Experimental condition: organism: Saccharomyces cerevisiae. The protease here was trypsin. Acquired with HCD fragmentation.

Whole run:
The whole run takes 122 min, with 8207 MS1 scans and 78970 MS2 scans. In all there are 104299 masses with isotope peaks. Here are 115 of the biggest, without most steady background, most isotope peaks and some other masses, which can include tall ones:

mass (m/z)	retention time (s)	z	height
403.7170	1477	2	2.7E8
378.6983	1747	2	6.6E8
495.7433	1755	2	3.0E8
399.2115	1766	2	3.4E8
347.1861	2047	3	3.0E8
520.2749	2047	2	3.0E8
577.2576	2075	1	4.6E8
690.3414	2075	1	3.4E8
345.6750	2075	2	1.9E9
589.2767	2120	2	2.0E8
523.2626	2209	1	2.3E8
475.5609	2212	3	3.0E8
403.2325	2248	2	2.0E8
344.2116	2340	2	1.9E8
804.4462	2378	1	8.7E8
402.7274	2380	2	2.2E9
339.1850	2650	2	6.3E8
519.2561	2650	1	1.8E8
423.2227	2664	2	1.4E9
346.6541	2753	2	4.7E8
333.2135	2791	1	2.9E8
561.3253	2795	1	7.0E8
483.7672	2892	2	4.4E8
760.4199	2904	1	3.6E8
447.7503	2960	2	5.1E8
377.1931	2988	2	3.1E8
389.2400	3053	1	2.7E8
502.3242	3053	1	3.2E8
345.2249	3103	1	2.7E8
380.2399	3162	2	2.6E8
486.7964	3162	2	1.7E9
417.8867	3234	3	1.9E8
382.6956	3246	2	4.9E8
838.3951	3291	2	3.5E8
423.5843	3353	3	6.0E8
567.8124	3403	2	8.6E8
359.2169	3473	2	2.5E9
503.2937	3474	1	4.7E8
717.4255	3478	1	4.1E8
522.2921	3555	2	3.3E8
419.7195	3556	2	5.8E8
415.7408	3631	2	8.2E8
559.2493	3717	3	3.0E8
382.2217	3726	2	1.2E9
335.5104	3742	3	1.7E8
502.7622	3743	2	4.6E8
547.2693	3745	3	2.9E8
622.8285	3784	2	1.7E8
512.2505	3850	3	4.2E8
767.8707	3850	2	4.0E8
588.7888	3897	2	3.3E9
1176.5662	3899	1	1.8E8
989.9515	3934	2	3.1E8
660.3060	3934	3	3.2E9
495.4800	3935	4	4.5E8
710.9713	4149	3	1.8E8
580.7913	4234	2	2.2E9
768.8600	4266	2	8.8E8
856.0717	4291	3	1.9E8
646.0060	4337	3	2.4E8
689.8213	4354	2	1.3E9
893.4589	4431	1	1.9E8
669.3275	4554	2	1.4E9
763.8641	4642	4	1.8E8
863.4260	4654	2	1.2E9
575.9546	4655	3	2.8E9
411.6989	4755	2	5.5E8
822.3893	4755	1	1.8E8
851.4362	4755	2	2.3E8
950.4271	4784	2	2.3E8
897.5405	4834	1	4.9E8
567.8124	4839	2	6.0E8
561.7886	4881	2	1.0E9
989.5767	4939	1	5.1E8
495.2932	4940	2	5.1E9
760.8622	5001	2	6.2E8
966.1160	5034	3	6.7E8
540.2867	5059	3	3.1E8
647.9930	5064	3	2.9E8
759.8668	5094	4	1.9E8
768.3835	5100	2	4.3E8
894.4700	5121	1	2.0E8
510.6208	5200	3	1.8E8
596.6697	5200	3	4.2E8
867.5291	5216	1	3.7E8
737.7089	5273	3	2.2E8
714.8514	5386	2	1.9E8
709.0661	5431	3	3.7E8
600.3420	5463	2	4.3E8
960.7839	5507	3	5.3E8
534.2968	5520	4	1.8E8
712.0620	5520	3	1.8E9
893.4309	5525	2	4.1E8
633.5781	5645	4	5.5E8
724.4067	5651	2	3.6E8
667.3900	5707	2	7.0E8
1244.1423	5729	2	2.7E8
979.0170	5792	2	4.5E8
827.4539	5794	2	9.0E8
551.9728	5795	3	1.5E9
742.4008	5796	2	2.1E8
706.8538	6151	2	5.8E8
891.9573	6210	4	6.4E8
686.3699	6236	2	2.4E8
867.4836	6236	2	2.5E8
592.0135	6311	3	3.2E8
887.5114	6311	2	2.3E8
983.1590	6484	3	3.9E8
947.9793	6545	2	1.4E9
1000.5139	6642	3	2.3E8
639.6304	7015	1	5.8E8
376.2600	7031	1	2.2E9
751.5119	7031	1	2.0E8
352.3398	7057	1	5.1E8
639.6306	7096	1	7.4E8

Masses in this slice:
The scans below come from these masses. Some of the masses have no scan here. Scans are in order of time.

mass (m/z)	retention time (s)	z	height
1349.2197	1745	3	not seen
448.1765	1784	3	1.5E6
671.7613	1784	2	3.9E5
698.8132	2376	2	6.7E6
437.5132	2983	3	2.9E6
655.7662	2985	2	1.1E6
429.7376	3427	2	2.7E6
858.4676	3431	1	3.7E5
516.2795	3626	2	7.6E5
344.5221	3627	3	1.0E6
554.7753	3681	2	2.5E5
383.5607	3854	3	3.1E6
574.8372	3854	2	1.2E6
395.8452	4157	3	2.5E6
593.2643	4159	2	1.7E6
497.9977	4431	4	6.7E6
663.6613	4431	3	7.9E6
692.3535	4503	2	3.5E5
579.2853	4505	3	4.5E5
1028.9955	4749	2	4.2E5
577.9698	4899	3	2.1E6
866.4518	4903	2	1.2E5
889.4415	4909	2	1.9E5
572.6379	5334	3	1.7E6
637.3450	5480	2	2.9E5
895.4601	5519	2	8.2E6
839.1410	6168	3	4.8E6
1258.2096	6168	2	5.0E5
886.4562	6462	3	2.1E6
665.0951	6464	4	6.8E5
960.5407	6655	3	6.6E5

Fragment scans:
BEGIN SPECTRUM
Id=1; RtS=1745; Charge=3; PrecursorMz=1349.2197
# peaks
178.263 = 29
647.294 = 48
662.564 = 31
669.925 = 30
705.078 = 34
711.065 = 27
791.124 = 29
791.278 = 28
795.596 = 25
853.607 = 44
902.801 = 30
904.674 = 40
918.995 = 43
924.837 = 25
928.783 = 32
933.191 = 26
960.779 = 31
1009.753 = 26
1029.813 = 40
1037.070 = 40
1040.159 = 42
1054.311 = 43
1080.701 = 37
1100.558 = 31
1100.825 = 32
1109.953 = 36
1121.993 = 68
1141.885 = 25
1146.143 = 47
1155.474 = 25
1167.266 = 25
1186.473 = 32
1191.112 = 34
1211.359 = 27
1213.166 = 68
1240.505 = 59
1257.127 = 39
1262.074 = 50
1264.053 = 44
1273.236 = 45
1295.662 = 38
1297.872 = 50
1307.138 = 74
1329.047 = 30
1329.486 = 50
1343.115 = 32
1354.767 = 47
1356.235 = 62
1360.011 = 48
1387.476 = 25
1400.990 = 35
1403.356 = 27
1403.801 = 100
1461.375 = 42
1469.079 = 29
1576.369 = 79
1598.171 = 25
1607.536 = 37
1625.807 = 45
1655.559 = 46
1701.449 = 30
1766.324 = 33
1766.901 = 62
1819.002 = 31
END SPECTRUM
Annotation: none made
Proposed sequence: no confident match

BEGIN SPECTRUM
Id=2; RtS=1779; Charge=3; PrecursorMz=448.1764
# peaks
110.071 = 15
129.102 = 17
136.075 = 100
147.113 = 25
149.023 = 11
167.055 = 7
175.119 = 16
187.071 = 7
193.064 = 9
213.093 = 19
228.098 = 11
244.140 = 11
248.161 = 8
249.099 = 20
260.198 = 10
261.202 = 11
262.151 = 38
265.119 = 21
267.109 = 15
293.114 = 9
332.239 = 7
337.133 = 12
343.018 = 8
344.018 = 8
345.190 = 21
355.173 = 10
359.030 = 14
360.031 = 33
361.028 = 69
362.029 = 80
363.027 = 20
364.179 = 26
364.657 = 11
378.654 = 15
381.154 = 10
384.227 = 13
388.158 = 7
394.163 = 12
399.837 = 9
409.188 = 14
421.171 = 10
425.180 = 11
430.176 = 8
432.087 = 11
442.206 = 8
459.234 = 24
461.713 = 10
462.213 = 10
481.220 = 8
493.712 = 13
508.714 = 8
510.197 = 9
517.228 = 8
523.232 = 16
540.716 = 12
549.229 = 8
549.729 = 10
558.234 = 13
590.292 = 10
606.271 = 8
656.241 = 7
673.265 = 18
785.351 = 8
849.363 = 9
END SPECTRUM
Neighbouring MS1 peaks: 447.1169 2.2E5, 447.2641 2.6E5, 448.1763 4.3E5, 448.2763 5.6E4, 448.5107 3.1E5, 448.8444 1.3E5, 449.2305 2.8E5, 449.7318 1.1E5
Annotation: 175.119 (y1 +R); 262.151 (y2 +S); 409.188 (y3 +M[Oxidation]); 523.232 (y4 +N); 293.114 (b2 +YE); 430.176 (b3 +H); 558.234 (b4 +Q); 673.265 (b5 +D); 337.133 (b5++); 244.140 (y2-H2O); 345.190 (y3-CH4SO); 459.234 (y4-CH4SO); 606.271 (y5-CH4SO); 656.241 (b5-NH3); 265.119 (a2); 381.154 (int HQD); 510.197 (int EHQD); 110.071 (imm(H)); 136.075 (imm(Y))
Proposed sequence: YEHQDM[Oxidation]NM[Oxidation]SR, almost certain, 99%

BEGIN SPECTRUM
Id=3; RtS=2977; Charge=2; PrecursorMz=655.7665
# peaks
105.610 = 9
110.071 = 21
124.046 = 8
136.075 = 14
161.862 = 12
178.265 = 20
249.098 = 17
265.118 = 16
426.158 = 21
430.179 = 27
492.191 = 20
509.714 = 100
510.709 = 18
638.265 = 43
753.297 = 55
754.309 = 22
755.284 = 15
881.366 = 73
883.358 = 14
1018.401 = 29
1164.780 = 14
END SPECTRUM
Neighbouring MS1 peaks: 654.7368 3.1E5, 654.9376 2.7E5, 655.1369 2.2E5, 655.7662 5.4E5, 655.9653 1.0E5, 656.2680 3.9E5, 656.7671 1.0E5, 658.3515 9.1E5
Annotation: 638.265 (y5); 753.297 (y6 +D); 881.366 (y7 +Q); 1018.401 (y8 +H); 509.714 (y8++); 430.179 (b3 +YEH); 265.118 (a2); 110.071 (imm(H)); 136.075 (imm(Y))
Proposed sequence: YEHQDMNMSR, highly likely, 90%

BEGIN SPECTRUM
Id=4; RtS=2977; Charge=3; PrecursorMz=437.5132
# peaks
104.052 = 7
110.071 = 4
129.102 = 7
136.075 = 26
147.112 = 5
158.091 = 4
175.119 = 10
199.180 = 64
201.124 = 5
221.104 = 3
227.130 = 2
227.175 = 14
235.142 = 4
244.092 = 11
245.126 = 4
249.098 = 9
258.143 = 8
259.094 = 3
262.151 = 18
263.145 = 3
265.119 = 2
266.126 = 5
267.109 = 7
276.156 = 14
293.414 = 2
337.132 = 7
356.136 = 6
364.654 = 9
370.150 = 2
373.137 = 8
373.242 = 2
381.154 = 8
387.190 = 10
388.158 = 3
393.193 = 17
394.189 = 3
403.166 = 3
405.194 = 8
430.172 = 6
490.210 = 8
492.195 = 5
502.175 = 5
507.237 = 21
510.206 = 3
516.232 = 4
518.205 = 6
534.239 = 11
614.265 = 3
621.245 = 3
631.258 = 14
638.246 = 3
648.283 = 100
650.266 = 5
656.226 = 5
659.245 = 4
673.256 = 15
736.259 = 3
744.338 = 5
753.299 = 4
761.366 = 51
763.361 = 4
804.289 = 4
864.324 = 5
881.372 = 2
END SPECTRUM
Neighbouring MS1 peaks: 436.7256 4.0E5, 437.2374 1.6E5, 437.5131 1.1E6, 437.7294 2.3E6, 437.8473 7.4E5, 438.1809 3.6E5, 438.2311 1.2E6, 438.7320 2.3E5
Relative to scan 2, this peptide measures about 31.99 Da lighter. The peaks in common include that scan's b3, b5, b5++, y1 and y2.
Annotation: 175.119 (y1 +R); 262.151 (y2 +S); 393.193 (y3 +M); 507.237 (y4 +N); 753.299 (y6 +DM); 430.172 (b3 +YEH); 673.256 (b5 +QD); 337.132 (b5++); 804.289 (b6 +M); 158.091 (y1-NH3); 245.126 (y2-NH3); 490.210 (y4-NH3); 621.245 (y5-NH3); 864.324 (y7-NH3); 656.226 (b5-NH3); 265.119 (a2); 381.154 (int HQD); 104.052 (imm(M)); 110.071 (imm(H)); 136.075 (imm(Y))
Proposed sequence: YEHQDMNMSR, almost certain, 99%

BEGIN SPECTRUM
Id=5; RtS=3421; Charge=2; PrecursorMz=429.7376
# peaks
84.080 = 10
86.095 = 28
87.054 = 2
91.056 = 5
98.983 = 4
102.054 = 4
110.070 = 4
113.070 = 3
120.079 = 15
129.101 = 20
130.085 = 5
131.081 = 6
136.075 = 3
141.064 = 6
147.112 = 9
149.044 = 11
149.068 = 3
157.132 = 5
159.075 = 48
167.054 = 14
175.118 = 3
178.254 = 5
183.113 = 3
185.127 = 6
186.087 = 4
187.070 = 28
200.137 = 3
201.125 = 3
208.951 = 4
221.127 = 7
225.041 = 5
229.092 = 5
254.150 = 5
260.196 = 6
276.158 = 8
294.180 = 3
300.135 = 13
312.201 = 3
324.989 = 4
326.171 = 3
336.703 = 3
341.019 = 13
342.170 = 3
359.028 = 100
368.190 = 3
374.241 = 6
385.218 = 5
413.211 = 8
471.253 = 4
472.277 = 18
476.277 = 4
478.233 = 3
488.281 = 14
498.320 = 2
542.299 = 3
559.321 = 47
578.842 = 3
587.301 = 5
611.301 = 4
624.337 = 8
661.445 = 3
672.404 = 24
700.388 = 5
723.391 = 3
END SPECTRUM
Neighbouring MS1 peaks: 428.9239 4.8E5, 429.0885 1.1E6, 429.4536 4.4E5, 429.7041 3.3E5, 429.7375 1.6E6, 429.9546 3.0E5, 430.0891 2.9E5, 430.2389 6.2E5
Annotation: 147.112 (y1 +K); 260.196 (y2 +I); 374.241 (y3 +N); 488.281 (y4 +N); 559.321 (y5 +A); 672.404 (y6 +L); 336.703 (y6++); 187.070 (b2 +DA); 129.101 (y1-H2O); 130.085 (y1-NH3); 471.253 (y4-NH3); 542.299 (y5-NH3); 159.075 (a2); 413.211 (int LANN); 84.080 (imm(K-NH3)); 86.095 (imm(L/I)); 87.054 (imm(N))
Proposed sequence: DALANNIK, almost certain, 99%

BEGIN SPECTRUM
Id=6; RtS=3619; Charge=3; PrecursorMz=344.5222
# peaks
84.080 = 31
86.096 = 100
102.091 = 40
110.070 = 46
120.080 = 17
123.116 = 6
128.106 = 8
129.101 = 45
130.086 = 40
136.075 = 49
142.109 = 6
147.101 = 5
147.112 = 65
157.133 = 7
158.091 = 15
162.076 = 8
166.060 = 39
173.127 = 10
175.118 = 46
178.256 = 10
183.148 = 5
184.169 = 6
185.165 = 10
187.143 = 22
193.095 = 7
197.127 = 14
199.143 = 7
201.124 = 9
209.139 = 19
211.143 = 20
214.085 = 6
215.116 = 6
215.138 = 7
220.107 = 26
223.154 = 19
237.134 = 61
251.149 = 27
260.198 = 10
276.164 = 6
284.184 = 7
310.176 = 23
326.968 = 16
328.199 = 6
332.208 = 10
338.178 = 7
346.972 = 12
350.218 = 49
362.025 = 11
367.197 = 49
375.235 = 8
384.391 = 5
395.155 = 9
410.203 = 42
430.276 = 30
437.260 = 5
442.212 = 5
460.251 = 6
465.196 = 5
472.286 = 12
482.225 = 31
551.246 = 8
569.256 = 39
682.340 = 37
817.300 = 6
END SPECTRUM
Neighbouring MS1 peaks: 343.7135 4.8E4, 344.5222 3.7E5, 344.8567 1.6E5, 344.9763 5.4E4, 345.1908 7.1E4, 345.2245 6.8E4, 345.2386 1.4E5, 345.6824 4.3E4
Annotation: 147.112 (y1 +K); 310.176 (y2 +Y); 367.197 (y3 +G); 482.225 (y4 +N[Deamidated]); 569.256 (y5 +S); 682.340 (y6 +L); 410.203 (y7++ +H); 350.218 (b3 +LVH); 129.101 (y1-H2O); 130.086 (y1-NH3); 465.196 (y4-NH3); 551.246 (y5-H2O); 332.208 (b3-H2O); 185.165 (a2); 173.127 (int LS-CO); 201.124 (int LS); 209.139 (int VH-CO); 223.154 (int HL-CO); 237.134 (int VH); 251.149 (int HL); 84.080 (imm(K-NH3)); 86.096 (imm(L/I)); 110.070 (imm(H)); 136.075 (imm(Y))
Proposed sequence: LVHLSN[Deamidated]GYK, almost certain, 99%

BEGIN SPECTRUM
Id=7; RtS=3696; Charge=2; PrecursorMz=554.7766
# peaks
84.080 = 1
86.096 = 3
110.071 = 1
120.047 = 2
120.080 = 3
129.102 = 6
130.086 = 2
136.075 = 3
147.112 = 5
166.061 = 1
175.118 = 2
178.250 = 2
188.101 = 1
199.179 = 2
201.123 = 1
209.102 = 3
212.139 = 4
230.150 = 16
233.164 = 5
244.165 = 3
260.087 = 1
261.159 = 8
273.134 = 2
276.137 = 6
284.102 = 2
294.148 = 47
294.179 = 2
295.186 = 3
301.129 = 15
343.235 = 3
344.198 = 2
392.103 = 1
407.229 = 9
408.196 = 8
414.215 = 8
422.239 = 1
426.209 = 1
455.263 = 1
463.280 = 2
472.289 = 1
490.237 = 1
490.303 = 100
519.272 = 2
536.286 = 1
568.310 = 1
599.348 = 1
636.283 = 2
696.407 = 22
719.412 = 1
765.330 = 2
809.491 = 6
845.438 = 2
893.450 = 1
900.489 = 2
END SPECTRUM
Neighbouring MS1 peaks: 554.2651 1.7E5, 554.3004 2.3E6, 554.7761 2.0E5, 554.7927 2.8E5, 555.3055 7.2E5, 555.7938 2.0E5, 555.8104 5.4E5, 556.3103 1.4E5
Annotation: 147.112 (y1 +K); 244.165 (y2 +P); 343.235 (y3 +V); 719.412 (y7); 893.450 (y8 +C[+71.0371]); 129.102 (y1-H2O); 130.086 (y1-NH3); 188.101 (a2); 84.080 (imm(K-NH3)); 136.075 (imm(Y))
Proposed sequence: NTC[+71.0371]VYGGVPK, highly likely, 90%
Probably co-isolated: YHIPPNLQK (2+), giving 301.129 (b2); 414.215 (b3); 599.348 (y5); 696.407 (y6); 809.491 (y7)

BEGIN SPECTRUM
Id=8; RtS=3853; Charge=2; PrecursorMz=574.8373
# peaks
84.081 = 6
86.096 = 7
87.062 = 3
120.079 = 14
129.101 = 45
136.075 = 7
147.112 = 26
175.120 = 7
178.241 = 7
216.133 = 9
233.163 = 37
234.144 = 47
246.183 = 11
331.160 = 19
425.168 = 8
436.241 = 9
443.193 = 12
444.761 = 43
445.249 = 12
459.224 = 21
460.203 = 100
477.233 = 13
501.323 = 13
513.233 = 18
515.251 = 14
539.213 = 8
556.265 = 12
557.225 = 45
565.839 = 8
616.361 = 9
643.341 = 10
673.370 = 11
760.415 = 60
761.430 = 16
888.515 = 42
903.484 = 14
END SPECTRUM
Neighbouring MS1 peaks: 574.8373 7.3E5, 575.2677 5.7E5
Annotation: 147.112 (y1 +K); 246.183 (y2 +V); 616.361 (y6); 760.415 (y8 +SG); 888.515 (y9 +K); 444.761 (y9++); 903.484 (b9); 129.101 (y1-H2O); 436.241 (y9-NH3++); 233.163 (a2); 565.839 (parent-H2O++); 84.081 (imm(K-NH3)); 86.096 (imm(L/I)); 120.079 (imm(F))
Proposed sequence: FLKSGDAALVK, almost certain, 98%

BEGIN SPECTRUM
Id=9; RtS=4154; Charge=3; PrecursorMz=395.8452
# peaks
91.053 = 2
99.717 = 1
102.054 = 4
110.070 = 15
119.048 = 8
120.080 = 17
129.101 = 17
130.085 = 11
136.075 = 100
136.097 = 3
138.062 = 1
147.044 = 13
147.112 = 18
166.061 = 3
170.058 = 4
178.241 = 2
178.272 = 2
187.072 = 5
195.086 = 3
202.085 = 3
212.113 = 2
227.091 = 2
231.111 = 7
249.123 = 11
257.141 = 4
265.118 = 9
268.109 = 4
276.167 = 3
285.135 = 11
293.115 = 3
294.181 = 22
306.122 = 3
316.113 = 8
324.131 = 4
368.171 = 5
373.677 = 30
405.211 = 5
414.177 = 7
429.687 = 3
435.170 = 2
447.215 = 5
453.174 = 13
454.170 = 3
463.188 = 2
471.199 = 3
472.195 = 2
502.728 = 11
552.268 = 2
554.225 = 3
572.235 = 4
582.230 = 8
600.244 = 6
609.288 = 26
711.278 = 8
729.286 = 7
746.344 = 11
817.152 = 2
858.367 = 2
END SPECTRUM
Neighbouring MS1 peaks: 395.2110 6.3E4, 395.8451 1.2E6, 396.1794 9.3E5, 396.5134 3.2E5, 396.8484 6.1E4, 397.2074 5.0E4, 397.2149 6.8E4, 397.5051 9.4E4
Annotation: 147.112 (y1 +K); 294.181 (y2 +F); 212.113 (y3++ +E); 552.268 (y4 +E); 609.288 (y5 +G); 746.344 (y6 +H); 373.677 (y6++); 447.215 (y7++ +F); 293.115 (b2 +YE); 129.101 (y1-H2O); 130.085 (y1-NH3); 405.211 (y3-H2O); 502.728 (y8-H2O++); 265.118 (a2); 187.072 (int GE); 195.086 (int HG); 257.141 (int FH-CO); 285.135 (int FH); 306.122 (int HGE-H2O); 316.113 (int GEE); 324.131 (int HGE); 414.177 (int EFH); 453.174 (int HGEE); 471.199 (int EFHG); 102.054 (imm(E)); 110.070 (imm(H)); 120.080 (imm(F)); 136.075 (imm(Y))
Proposed sequence: YEFHGEEFK, almost certain, 99%

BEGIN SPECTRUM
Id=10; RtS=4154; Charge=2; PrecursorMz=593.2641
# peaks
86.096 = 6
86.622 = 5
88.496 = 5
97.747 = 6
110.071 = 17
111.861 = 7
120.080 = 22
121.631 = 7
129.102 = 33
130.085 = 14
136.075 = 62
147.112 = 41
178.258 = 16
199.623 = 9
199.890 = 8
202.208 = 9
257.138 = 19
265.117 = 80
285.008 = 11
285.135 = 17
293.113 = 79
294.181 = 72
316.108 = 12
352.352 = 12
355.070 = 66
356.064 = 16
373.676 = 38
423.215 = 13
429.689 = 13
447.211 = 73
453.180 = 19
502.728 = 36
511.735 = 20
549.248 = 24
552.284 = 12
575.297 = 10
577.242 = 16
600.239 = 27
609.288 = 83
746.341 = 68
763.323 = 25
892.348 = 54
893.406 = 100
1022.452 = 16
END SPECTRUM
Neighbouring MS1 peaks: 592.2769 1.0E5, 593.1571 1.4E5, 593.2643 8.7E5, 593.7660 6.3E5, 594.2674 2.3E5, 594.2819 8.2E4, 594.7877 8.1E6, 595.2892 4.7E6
The same neutral mass as scan 9, at another charge and at about the same time. Shared peaks include scan 9's b2, y1, y2, y5, y6, y6++ and y7++.
Annotation: 147.112 (y1 +K); 294.181 (y2 +F); 609.288 (y5 +GEE); 746.341 (y6 +H); 373.676 (y6++); 893.406 (y7 +F); 447.211 (y7++); 1022.452 (y8 +E); 511.735 (y8++); 293.113 (b2 +YE); 577.242 (b4 +FH); 892.348 (b7 +GEE); 129.102 (y1-H2O); 130.085 (y1-NH3); 502.728 (y8-H2O++); 265.117 (a2); 549.248 (a4); 257.138 (int FH-CO); 285.135 (int FH); 110.071 (imm(H)); 120.080 (imm(F)); 136.075 (imm(Y))
Proposed sequence: YEFHGEEFK, almost certain, 99%

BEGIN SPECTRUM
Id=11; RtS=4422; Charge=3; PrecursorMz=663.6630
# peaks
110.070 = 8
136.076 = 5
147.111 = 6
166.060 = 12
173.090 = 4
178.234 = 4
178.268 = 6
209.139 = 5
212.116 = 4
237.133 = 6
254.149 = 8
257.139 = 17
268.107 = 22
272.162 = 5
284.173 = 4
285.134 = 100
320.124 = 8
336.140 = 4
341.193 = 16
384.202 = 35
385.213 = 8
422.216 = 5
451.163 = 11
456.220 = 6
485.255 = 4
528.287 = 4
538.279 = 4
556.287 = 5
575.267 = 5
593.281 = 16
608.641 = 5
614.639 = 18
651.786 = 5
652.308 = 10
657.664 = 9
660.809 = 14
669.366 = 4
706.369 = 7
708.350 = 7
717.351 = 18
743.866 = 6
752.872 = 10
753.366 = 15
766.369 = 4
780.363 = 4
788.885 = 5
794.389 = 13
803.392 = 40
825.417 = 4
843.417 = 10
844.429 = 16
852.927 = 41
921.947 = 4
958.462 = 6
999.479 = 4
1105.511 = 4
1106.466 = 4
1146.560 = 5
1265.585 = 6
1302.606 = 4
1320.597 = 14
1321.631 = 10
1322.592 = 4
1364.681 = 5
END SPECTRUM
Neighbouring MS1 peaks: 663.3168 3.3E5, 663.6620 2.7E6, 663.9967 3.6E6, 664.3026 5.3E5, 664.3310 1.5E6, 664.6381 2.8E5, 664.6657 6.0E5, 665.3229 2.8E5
Annotation: 147.111 (y1 +K); 284.173 (y2 +H); 341.193 (y3 +G); 456.220 (y4 +D); 593.281 (y5 +H); 706.369 (y6 +I); 843.417 (y7 +H); 422.216 (y7++); 958.462 (y8 +D); 1105.511 (y9 +F); 1320.597 (y12 +GGT); 660.809 (y12++); 717.351 (y13++ +L); 752.872 (y14++ +A); 803.392 (y15++ +T); 852.927 (y16++ +V); 614.639 (y17+++ +H); 285.134 (b2 +FH); 384.202 (b3 +V); 485.255 (b4 +T); 556.287 (b5 +A); 669.366 (b6 +L); 1146.560 (b11); 921.947 (b17++); 575.267 (y5-H2O); 825.417 (y7-H2O); 1302.606 (y12-H2O); 708.350 (y13-H2O++); 743.866 (y14-H2O++); 794.389 (y15-H2O++); 844.429 (y16-NH3++); 538.279 (b5-H2O); 1265.585 (b12-H2O); 257.139 (a2); 657.664 (parent-H2O+++); 173.090 (int TA); 209.139 (int HV-CO); 237.133 (int HV); 254.149 (int VTA-H2O); 272.162 (int VTA); 110.070 (imm(H))
Proposed sequence: FHVTALGGTFDHIHDGHK, almost certain, 99%

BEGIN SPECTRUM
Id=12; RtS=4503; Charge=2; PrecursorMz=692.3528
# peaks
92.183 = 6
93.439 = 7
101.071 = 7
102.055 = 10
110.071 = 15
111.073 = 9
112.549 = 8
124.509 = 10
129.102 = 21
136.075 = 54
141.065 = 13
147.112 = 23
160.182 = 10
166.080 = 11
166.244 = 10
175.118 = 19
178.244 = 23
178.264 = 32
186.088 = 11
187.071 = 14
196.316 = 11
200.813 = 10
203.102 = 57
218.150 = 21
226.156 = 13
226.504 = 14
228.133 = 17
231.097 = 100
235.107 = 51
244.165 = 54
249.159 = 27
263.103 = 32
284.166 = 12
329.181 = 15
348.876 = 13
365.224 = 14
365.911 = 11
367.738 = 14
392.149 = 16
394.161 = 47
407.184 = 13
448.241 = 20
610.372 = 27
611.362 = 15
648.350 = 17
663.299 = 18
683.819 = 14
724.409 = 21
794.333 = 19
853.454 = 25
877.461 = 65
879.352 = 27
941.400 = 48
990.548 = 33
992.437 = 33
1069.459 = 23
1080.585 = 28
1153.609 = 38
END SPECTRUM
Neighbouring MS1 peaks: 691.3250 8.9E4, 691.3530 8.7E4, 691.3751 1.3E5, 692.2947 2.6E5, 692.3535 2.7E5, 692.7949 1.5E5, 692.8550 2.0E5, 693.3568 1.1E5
Annotation: 147.112 (y1 +K); 218.150 (y2 +A); 448.241 (y4 +TE); 648.350 (y6 +SI); 877.461 (y8 +TQ); 990.548 (y9 +L); 1153.609 (y10 +Y); 231.097 (b2 +TE); 394.161 (b3 +Y); 129.102 (y1-H2O); 329.181 (y3-H2O); 203.102 (a2); 101.071 (imm(Q)); 102.055 (imm(E)); 136.075 (imm(Y))
Proposed sequence: TEYLTQSITEAK, almost certain, 99%

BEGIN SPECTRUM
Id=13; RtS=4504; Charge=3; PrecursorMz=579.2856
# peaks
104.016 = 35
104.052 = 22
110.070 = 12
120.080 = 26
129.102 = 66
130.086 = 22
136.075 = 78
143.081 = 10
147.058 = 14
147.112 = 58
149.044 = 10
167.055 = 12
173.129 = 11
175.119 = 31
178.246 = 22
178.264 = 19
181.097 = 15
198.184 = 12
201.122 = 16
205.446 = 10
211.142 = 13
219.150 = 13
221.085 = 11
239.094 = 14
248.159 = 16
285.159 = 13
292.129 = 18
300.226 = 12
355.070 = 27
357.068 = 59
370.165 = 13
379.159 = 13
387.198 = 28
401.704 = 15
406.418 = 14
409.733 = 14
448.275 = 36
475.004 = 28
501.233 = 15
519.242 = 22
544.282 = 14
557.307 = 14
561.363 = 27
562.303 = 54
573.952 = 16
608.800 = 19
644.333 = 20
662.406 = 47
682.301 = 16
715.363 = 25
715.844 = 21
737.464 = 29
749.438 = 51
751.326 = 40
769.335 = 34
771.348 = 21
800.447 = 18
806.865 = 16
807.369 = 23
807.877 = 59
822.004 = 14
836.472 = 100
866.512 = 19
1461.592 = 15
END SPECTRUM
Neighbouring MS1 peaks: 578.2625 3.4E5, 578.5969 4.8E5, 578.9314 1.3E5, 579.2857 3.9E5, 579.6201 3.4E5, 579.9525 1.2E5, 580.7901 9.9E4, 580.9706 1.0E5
Annotation: 147.112 (y1 +K); 248.159 (y2 +T); 448.275 (y4 +SL); 561.363 (y5 +L); 662.406 (y6 +T); 749.438 (y7 +S); 836.472 (y8 +S); 519.242 (b5); 682.301 (b6 +Y); 769.335 (b7 +S); 129.102 (y1-H2O); 130.086 (y1-NH3); 409.733 (y8-H2O++); 501.233 (b5-H2O); 751.326 (b7-H2O); 104.052 (imm(M)); 136.075 (imm(Y))
Proposed sequence: SKDSTYSMSSTLSLTK, almost certain, 99%

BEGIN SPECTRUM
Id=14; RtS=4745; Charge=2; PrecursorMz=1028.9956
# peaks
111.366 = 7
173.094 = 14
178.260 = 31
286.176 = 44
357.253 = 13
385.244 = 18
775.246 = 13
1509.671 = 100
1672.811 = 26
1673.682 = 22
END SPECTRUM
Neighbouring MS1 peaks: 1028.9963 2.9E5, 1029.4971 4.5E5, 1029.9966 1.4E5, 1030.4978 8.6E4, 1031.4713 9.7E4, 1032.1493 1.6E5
Annotation: 1509.671 (y13); 173.094 (b2 +TA); 286.176 (b3 +L); 385.244 (b4 +V)
Proposed sequence: TALVYPENYETASVNTER, about even, 60%

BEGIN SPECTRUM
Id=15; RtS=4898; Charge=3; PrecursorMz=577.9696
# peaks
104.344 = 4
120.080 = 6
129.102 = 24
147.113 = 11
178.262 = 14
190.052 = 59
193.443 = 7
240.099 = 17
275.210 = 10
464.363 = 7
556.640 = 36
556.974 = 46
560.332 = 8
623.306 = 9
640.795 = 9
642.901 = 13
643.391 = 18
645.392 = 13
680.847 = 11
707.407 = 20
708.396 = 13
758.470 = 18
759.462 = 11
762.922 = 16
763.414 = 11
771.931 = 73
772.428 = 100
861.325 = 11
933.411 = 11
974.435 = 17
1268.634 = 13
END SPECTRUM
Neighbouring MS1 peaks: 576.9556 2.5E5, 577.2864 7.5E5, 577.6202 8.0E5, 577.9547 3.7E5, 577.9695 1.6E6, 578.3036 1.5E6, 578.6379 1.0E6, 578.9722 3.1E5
Annotation: 147.113 (y1 +K); 275.210 (y2 +K); 645.392 (y5 +EQL); 758.470 (y6 +L); 707.407 (y11++); 771.931 (y12++ +E); 190.052 (b1 +[Acetyl]-M[Oxidation]); 861.325 (b6); 974.435 (b7 +I); 129.102 (y1-H2O); 762.922 (y12-H2O++); 763.414 (y12-NH3++); 556.640 (parent-CH4SO+++); 556.974 (parent-CH4SO+++ isotope); 772.428 (y12++ isotope)
Proposed sequence: [Acetyl]-M[Oxidation]EEQREILEQLKK, almost certain, 99%

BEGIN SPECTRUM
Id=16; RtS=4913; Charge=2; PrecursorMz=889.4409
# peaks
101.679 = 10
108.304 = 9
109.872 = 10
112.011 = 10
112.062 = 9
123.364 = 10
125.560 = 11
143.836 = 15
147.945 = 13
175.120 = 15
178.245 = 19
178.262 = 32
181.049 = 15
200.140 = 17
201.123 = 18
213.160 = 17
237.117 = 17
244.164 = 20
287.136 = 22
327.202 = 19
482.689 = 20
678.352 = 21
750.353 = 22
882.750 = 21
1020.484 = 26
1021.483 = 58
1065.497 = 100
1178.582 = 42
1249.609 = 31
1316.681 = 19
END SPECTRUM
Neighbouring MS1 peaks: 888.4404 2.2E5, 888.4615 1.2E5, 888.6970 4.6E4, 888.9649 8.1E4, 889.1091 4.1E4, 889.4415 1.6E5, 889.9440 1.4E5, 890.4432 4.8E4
Annotation: 175.120 (y1 +R); 750.353 (y6); 1065.497 (y9 +SID); 1178.582 (y10 +I); 1249.609 (y11 +A); 287.136 (b3 +ATN)
Proposed sequence: ATNLEAISIDC[+71.0371]NVSTR, highly likely, 90%

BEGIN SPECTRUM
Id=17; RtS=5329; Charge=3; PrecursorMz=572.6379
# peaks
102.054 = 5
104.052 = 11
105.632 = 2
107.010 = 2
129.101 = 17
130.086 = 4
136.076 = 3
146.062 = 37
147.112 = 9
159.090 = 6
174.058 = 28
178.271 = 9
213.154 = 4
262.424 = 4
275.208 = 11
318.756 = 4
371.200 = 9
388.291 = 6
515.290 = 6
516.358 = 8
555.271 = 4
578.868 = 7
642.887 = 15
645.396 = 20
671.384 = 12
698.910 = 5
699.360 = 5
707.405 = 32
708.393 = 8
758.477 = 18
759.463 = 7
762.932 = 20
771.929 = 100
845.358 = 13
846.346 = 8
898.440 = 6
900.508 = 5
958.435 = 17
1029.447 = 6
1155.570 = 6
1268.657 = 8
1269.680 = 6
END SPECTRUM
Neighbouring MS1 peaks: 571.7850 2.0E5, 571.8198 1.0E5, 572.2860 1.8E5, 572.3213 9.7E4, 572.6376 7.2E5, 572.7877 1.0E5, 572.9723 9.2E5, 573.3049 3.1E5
Compared with scan 15, the neutral mass is about 16.00 Da lighter. Shared peaks include that scan's y1, y2, y5, y6, y11++ and y12++. Moved by the same mass: scan 15's b1 to 174.058, b7 to 958.435.
Annotation: 147.112 (y1 +K); 275.208 (y2 +K); 388.291 (y3 +L); 516.358 (y4 +Q); 645.396 (y5 +E); 758.477 (y6 +L); 642.887 (y10++); 707.405 (y11++ +E); 771.929 (y12++ +E); 174.058 (b1 +[Acetyl]-M); 845.358 (b6); 958.435 (b7 +I); 129.101 (y1-H2O); 130.086 (y1-NH3); 762.932 (y12-H2O++); 146.062 (a1); 102.054 (imm(E)); 104.052 (imm(M))
Proposed sequence: [Acetyl]-MEEQREILEQLKK, almost certain, 99%

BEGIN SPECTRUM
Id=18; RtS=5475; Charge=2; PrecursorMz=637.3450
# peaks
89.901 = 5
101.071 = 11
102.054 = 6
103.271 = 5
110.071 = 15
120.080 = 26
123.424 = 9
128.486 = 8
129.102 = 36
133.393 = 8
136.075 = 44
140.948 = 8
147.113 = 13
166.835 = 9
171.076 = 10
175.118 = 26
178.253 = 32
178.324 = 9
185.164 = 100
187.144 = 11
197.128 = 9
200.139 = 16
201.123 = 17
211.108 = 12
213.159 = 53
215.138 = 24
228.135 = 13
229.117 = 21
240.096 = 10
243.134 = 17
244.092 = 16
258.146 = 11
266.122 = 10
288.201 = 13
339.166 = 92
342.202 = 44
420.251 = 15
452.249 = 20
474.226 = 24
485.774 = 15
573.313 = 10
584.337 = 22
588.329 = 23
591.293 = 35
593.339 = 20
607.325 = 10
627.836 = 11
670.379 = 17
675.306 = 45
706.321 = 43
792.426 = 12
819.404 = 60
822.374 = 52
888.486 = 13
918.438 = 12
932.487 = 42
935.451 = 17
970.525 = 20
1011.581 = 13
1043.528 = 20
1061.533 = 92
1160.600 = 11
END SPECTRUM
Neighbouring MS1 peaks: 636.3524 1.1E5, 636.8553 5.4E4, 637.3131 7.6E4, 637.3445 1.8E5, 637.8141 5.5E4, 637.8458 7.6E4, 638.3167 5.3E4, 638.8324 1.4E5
Annotation: 175.118 (y1 +R); 288.201 (y2 +I); 591.293 (y4 +C[+71.0371]E); 706.321 (y5 +D); 819.404 (y6 +L); 932.487 (y7 +I); 1061.533 (y8 +E); 1160.600 (y9 +V); 213.159 (b2 +LV); 342.202 (b3 +E); 1043.528 (y8-H2O); 185.164 (a2); 102.054 (imm(E))
Proposed sequence: LVEILDC[+71.0371]EIR, highly likely, 90%

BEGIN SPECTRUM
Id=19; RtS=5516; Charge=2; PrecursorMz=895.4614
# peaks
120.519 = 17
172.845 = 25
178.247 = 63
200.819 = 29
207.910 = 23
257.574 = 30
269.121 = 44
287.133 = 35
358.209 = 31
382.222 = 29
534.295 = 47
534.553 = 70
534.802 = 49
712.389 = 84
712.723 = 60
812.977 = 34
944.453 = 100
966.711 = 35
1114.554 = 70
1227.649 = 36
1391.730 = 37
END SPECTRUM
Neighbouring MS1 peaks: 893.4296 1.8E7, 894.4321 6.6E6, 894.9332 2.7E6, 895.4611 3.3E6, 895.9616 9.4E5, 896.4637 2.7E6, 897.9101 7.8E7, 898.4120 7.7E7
Annotation: 358.209 (y3 +PNK); 944.453 (y8); 1114.554 (y10 +GL); 1227.649 (y11 +L); 287.133 (b3 +ANT); 269.121 (b3-H2O)
Proposed sequence: ANTLYLGLPVSEC[+71.0371]PNK, highly likely, 90%

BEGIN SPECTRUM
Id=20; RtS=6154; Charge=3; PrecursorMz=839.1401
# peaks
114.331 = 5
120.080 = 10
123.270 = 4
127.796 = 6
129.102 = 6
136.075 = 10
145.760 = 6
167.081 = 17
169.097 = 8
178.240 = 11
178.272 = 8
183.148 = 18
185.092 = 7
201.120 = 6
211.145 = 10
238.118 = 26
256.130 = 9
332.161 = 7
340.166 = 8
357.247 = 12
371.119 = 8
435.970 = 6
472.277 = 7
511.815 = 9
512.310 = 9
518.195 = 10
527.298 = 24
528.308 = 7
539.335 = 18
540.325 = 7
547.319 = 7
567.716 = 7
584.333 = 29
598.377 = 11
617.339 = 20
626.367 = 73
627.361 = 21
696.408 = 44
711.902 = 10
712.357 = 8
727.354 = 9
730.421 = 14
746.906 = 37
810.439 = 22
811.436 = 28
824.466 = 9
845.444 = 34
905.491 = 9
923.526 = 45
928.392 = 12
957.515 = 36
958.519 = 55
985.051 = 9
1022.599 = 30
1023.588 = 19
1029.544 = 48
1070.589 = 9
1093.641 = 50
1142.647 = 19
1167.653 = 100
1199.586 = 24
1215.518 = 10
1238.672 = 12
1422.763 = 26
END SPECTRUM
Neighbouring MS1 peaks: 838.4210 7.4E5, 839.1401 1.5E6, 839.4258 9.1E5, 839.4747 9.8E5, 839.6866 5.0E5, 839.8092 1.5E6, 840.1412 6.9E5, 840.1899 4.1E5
Annotation: 357.247 (y3 +PLK); 696.408 (y6 +PQN); 810.439 (y7 +N); 957.515 (y8 +F); 1070.589 (y9 +I); 1167.653 (y10 +P); 584.333 (y10++); 1238.672 (y11 +A); 1422.763 (y13 +PS); 711.902 (y13++); 527.298 (b4); 626.367 (b5 +V); 824.466 (b7 +PT); 923.526 (b8 +V); 1022.599 (b9 +V); 511.815 (b9++); 1093.641 (b10 +A); 547.319 (b10++); 129.102 (y1-H2O); 167.081 (int PS-H2O); 169.097 (int AP); 183.148 (int PI-CO); 185.092 (int PS); 211.145 (int PI); 238.118 (int APS-H2O); 256.130 (int APS); 120.080 (imm(F)); 136.075 (imm(Y))
Proposed sequence: YIIHVPTVVAPSAPIFNPQNPLK, almost certain, 99%

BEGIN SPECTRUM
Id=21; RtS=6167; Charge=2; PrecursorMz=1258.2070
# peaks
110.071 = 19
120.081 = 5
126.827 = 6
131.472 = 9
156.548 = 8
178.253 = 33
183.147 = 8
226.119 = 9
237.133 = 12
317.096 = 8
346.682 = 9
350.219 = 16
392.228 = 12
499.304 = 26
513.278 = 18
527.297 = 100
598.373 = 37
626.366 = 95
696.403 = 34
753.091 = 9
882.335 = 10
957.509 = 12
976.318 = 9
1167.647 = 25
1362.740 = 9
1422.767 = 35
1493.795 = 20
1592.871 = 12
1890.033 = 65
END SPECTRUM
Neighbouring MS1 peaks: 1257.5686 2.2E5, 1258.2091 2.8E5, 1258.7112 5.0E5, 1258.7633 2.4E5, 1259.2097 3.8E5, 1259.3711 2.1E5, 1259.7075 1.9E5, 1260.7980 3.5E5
Same neutral mass as scan 20, in a different charge state and at about the same time. The peaks in common include scan 20's b4, b5, y6, y8, y10 and y13.
Annotation: 696.403 (y6); 957.509 (y8 +FN); 1167.647 (y10 +PI); 1422.767 (y13 +PSA); 1493.795 (y14 +A); 1592.871 (y15 +V); 1890.033 (y18 +PTV); 527.297 (b4); 626.366 (b5 +V); 499.304 (a4); 226.119 (int PQ); 237.133 (int HV); 350.219 (int IHV); 110.071 (imm(H)); 120.081 (imm(F))
Proposed sequence: YIIHVPTVVAPSAPIFNPQNPLK, highly likely, 90%

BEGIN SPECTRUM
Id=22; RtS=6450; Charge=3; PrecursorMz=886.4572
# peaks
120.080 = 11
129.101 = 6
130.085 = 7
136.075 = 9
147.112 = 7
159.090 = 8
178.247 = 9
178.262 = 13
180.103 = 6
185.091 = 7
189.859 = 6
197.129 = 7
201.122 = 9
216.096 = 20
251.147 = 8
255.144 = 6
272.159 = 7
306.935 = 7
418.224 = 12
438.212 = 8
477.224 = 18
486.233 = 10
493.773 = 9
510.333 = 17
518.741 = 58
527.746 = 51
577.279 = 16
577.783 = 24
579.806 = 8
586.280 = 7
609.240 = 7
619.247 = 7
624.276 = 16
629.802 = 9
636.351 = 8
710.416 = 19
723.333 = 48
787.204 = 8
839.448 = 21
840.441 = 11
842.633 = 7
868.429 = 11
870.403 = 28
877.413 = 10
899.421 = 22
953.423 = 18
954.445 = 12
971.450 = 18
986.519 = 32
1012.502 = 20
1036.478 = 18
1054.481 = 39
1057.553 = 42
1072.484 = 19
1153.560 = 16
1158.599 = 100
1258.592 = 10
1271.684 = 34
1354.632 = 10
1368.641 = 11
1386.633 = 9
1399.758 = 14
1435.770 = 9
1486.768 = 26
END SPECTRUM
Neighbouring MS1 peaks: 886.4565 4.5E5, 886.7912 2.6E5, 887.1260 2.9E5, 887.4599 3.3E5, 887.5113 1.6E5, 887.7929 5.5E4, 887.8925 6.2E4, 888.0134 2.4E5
Annotation: 147.112 (y1 +K); 510.333 (y4 +HLL); 710.416 (y6 +AE); 839.448 (y7 +E); 986.519 (y8 +F); 493.773 (y8++); 1057.553 (y9 +A); 1158.599 (y10 +T); 579.806 (y10++); 1271.684 (y11 +I); 636.351 (y11++); 1399.758 (y12 +Q); 1486.768 (y13 +S); 438.212 (b5); 624.276 (b7 +AD); 723.333 (b8 +V); 870.403 (b9 +F); 971.450 (b10 +T); 486.233 (b10++); 1072.484 (b11 +T); 586.280 (b12++ +V); 1258.592 (b13 +S); 629.802 (b13++); 1386.633 (b14 +Q); 129.101 (y1-H2O); 130.085 (y1-NH3); 953.423 (b10-H2O); 477.224 (b10-H2O++); 1054.481 (b11-H2O); 527.746 (b11-H2O++); 1153.560 (b12-H2O); 577.279 (b12-H2O++); 1368.641 (b14-H2O); 201.122 (int TV); 216.096 (int SQ); 251.147 (int HL); 120.080 (imm(F))
Proposed sequence: AAAHSADVFTTVSQITAFEAEHLLK, almost certain, 99%

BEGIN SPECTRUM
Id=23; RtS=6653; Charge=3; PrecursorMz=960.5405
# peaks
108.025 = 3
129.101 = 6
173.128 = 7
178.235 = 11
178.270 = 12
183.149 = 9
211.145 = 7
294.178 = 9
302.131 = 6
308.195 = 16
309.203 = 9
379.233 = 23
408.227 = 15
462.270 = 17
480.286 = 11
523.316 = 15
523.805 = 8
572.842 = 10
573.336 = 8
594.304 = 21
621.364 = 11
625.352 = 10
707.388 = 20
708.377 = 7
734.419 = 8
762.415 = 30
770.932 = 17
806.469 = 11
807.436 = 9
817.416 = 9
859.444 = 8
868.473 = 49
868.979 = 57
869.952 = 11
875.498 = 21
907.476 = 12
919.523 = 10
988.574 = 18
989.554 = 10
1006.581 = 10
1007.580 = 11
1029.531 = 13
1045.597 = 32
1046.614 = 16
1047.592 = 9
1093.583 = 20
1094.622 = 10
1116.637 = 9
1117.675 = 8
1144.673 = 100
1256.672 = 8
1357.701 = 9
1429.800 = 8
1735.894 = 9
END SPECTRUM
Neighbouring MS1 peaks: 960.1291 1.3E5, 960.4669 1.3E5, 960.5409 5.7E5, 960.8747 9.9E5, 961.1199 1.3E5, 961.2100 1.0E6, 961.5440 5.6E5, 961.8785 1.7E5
Annotation: 294.178 (y2 +FK); 408.227 (y3 +N); 594.304 (y4 +W); 707.388 (y5 +L); 806.469 (y6 +V); 919.523 (y7 +L); 1006.581 (y8 +S); 1093.583 (y9 +S); 1256.672 (y10 +Y); 1357.701 (y11 +T); 868.473 (y15++); 211.145 (b2 +PL); 625.352 (b6); 762.415 (b7 +H); 875.498 (b8 +I); 988.574 (b9 +L); 1045.597 (b10 +G); 523.316 (b10++); 1144.673 (b11 +V); 572.842 (b11++); 621.364 (b12++ +P); 129.101 (y1-H2O); 989.554 (y8-NH3); 183.149 (a2); 734.419 (a7); 308.195 (int PPL); 379.233 (int PPLA); 868.979 (y15++ isotope); 1007.580 (y8 isotope)
Proposed sequence: PLLETAHILGVPPLATYSSLVLWNFK, almost certain, 99%

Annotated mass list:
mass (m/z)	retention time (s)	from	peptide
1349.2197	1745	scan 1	not assigned
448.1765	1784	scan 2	YEHQDM[Oxidation]NM[Oxidation]SR
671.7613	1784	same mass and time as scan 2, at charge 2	YEHQDM[Oxidation]NM[Oxidation]SR
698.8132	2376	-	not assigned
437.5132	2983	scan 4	YEHQDMNMSR
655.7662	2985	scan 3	YEHQDMNMSR
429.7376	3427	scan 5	DALANNIK
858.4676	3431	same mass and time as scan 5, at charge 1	DALANNIK
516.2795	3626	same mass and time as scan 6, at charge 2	LVHLSN[Deamidated]GYK
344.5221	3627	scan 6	LVHLSN[Deamidated]GYK
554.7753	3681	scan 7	NTC[+71.0371]VYGGVPK
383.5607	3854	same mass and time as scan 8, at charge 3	FLKSGDAALVK
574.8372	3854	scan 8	FLKSGDAALVK
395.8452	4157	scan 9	YEFHGEEFK
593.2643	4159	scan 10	YEFHGEEFK
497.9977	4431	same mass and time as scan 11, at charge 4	FHVTALGGTFDHIHDGHK
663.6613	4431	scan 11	FHVTALGGTFDHIHDGHK
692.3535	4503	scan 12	TEYLTQSITEAK
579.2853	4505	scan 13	SKDSTYSMSSTLSLTK
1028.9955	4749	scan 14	TALVYPENYETASVNTER (uncertain)
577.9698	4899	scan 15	[Acetyl]-M[Oxidation]EEQREILEQLKK
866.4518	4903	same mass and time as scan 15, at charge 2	[Acetyl]-M[Oxidation]EEQREILEQLKK
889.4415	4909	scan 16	ATNLEAISIDC[+71.0371]NVSTR
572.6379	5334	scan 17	[Acetyl]-MEEQREILEQLKK
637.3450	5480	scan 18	LVEILDC[+71.0371]EIR
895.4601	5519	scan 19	ANTLYLGLPVSEC[+71.0371]PNK
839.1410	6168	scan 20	YIIHVPTVVAPSAPIFNPQNPLK
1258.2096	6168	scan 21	YIIHVPTVVAPSAPIFNPQNPLK
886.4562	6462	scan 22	AAAHSADVFTTVSQITAFEAEHLLK
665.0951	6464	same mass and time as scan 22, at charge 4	AAAHSADVFTTVSQITAFEAEHLLK
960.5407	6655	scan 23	PLLETAHILGVPPLATYSSLVLWNFK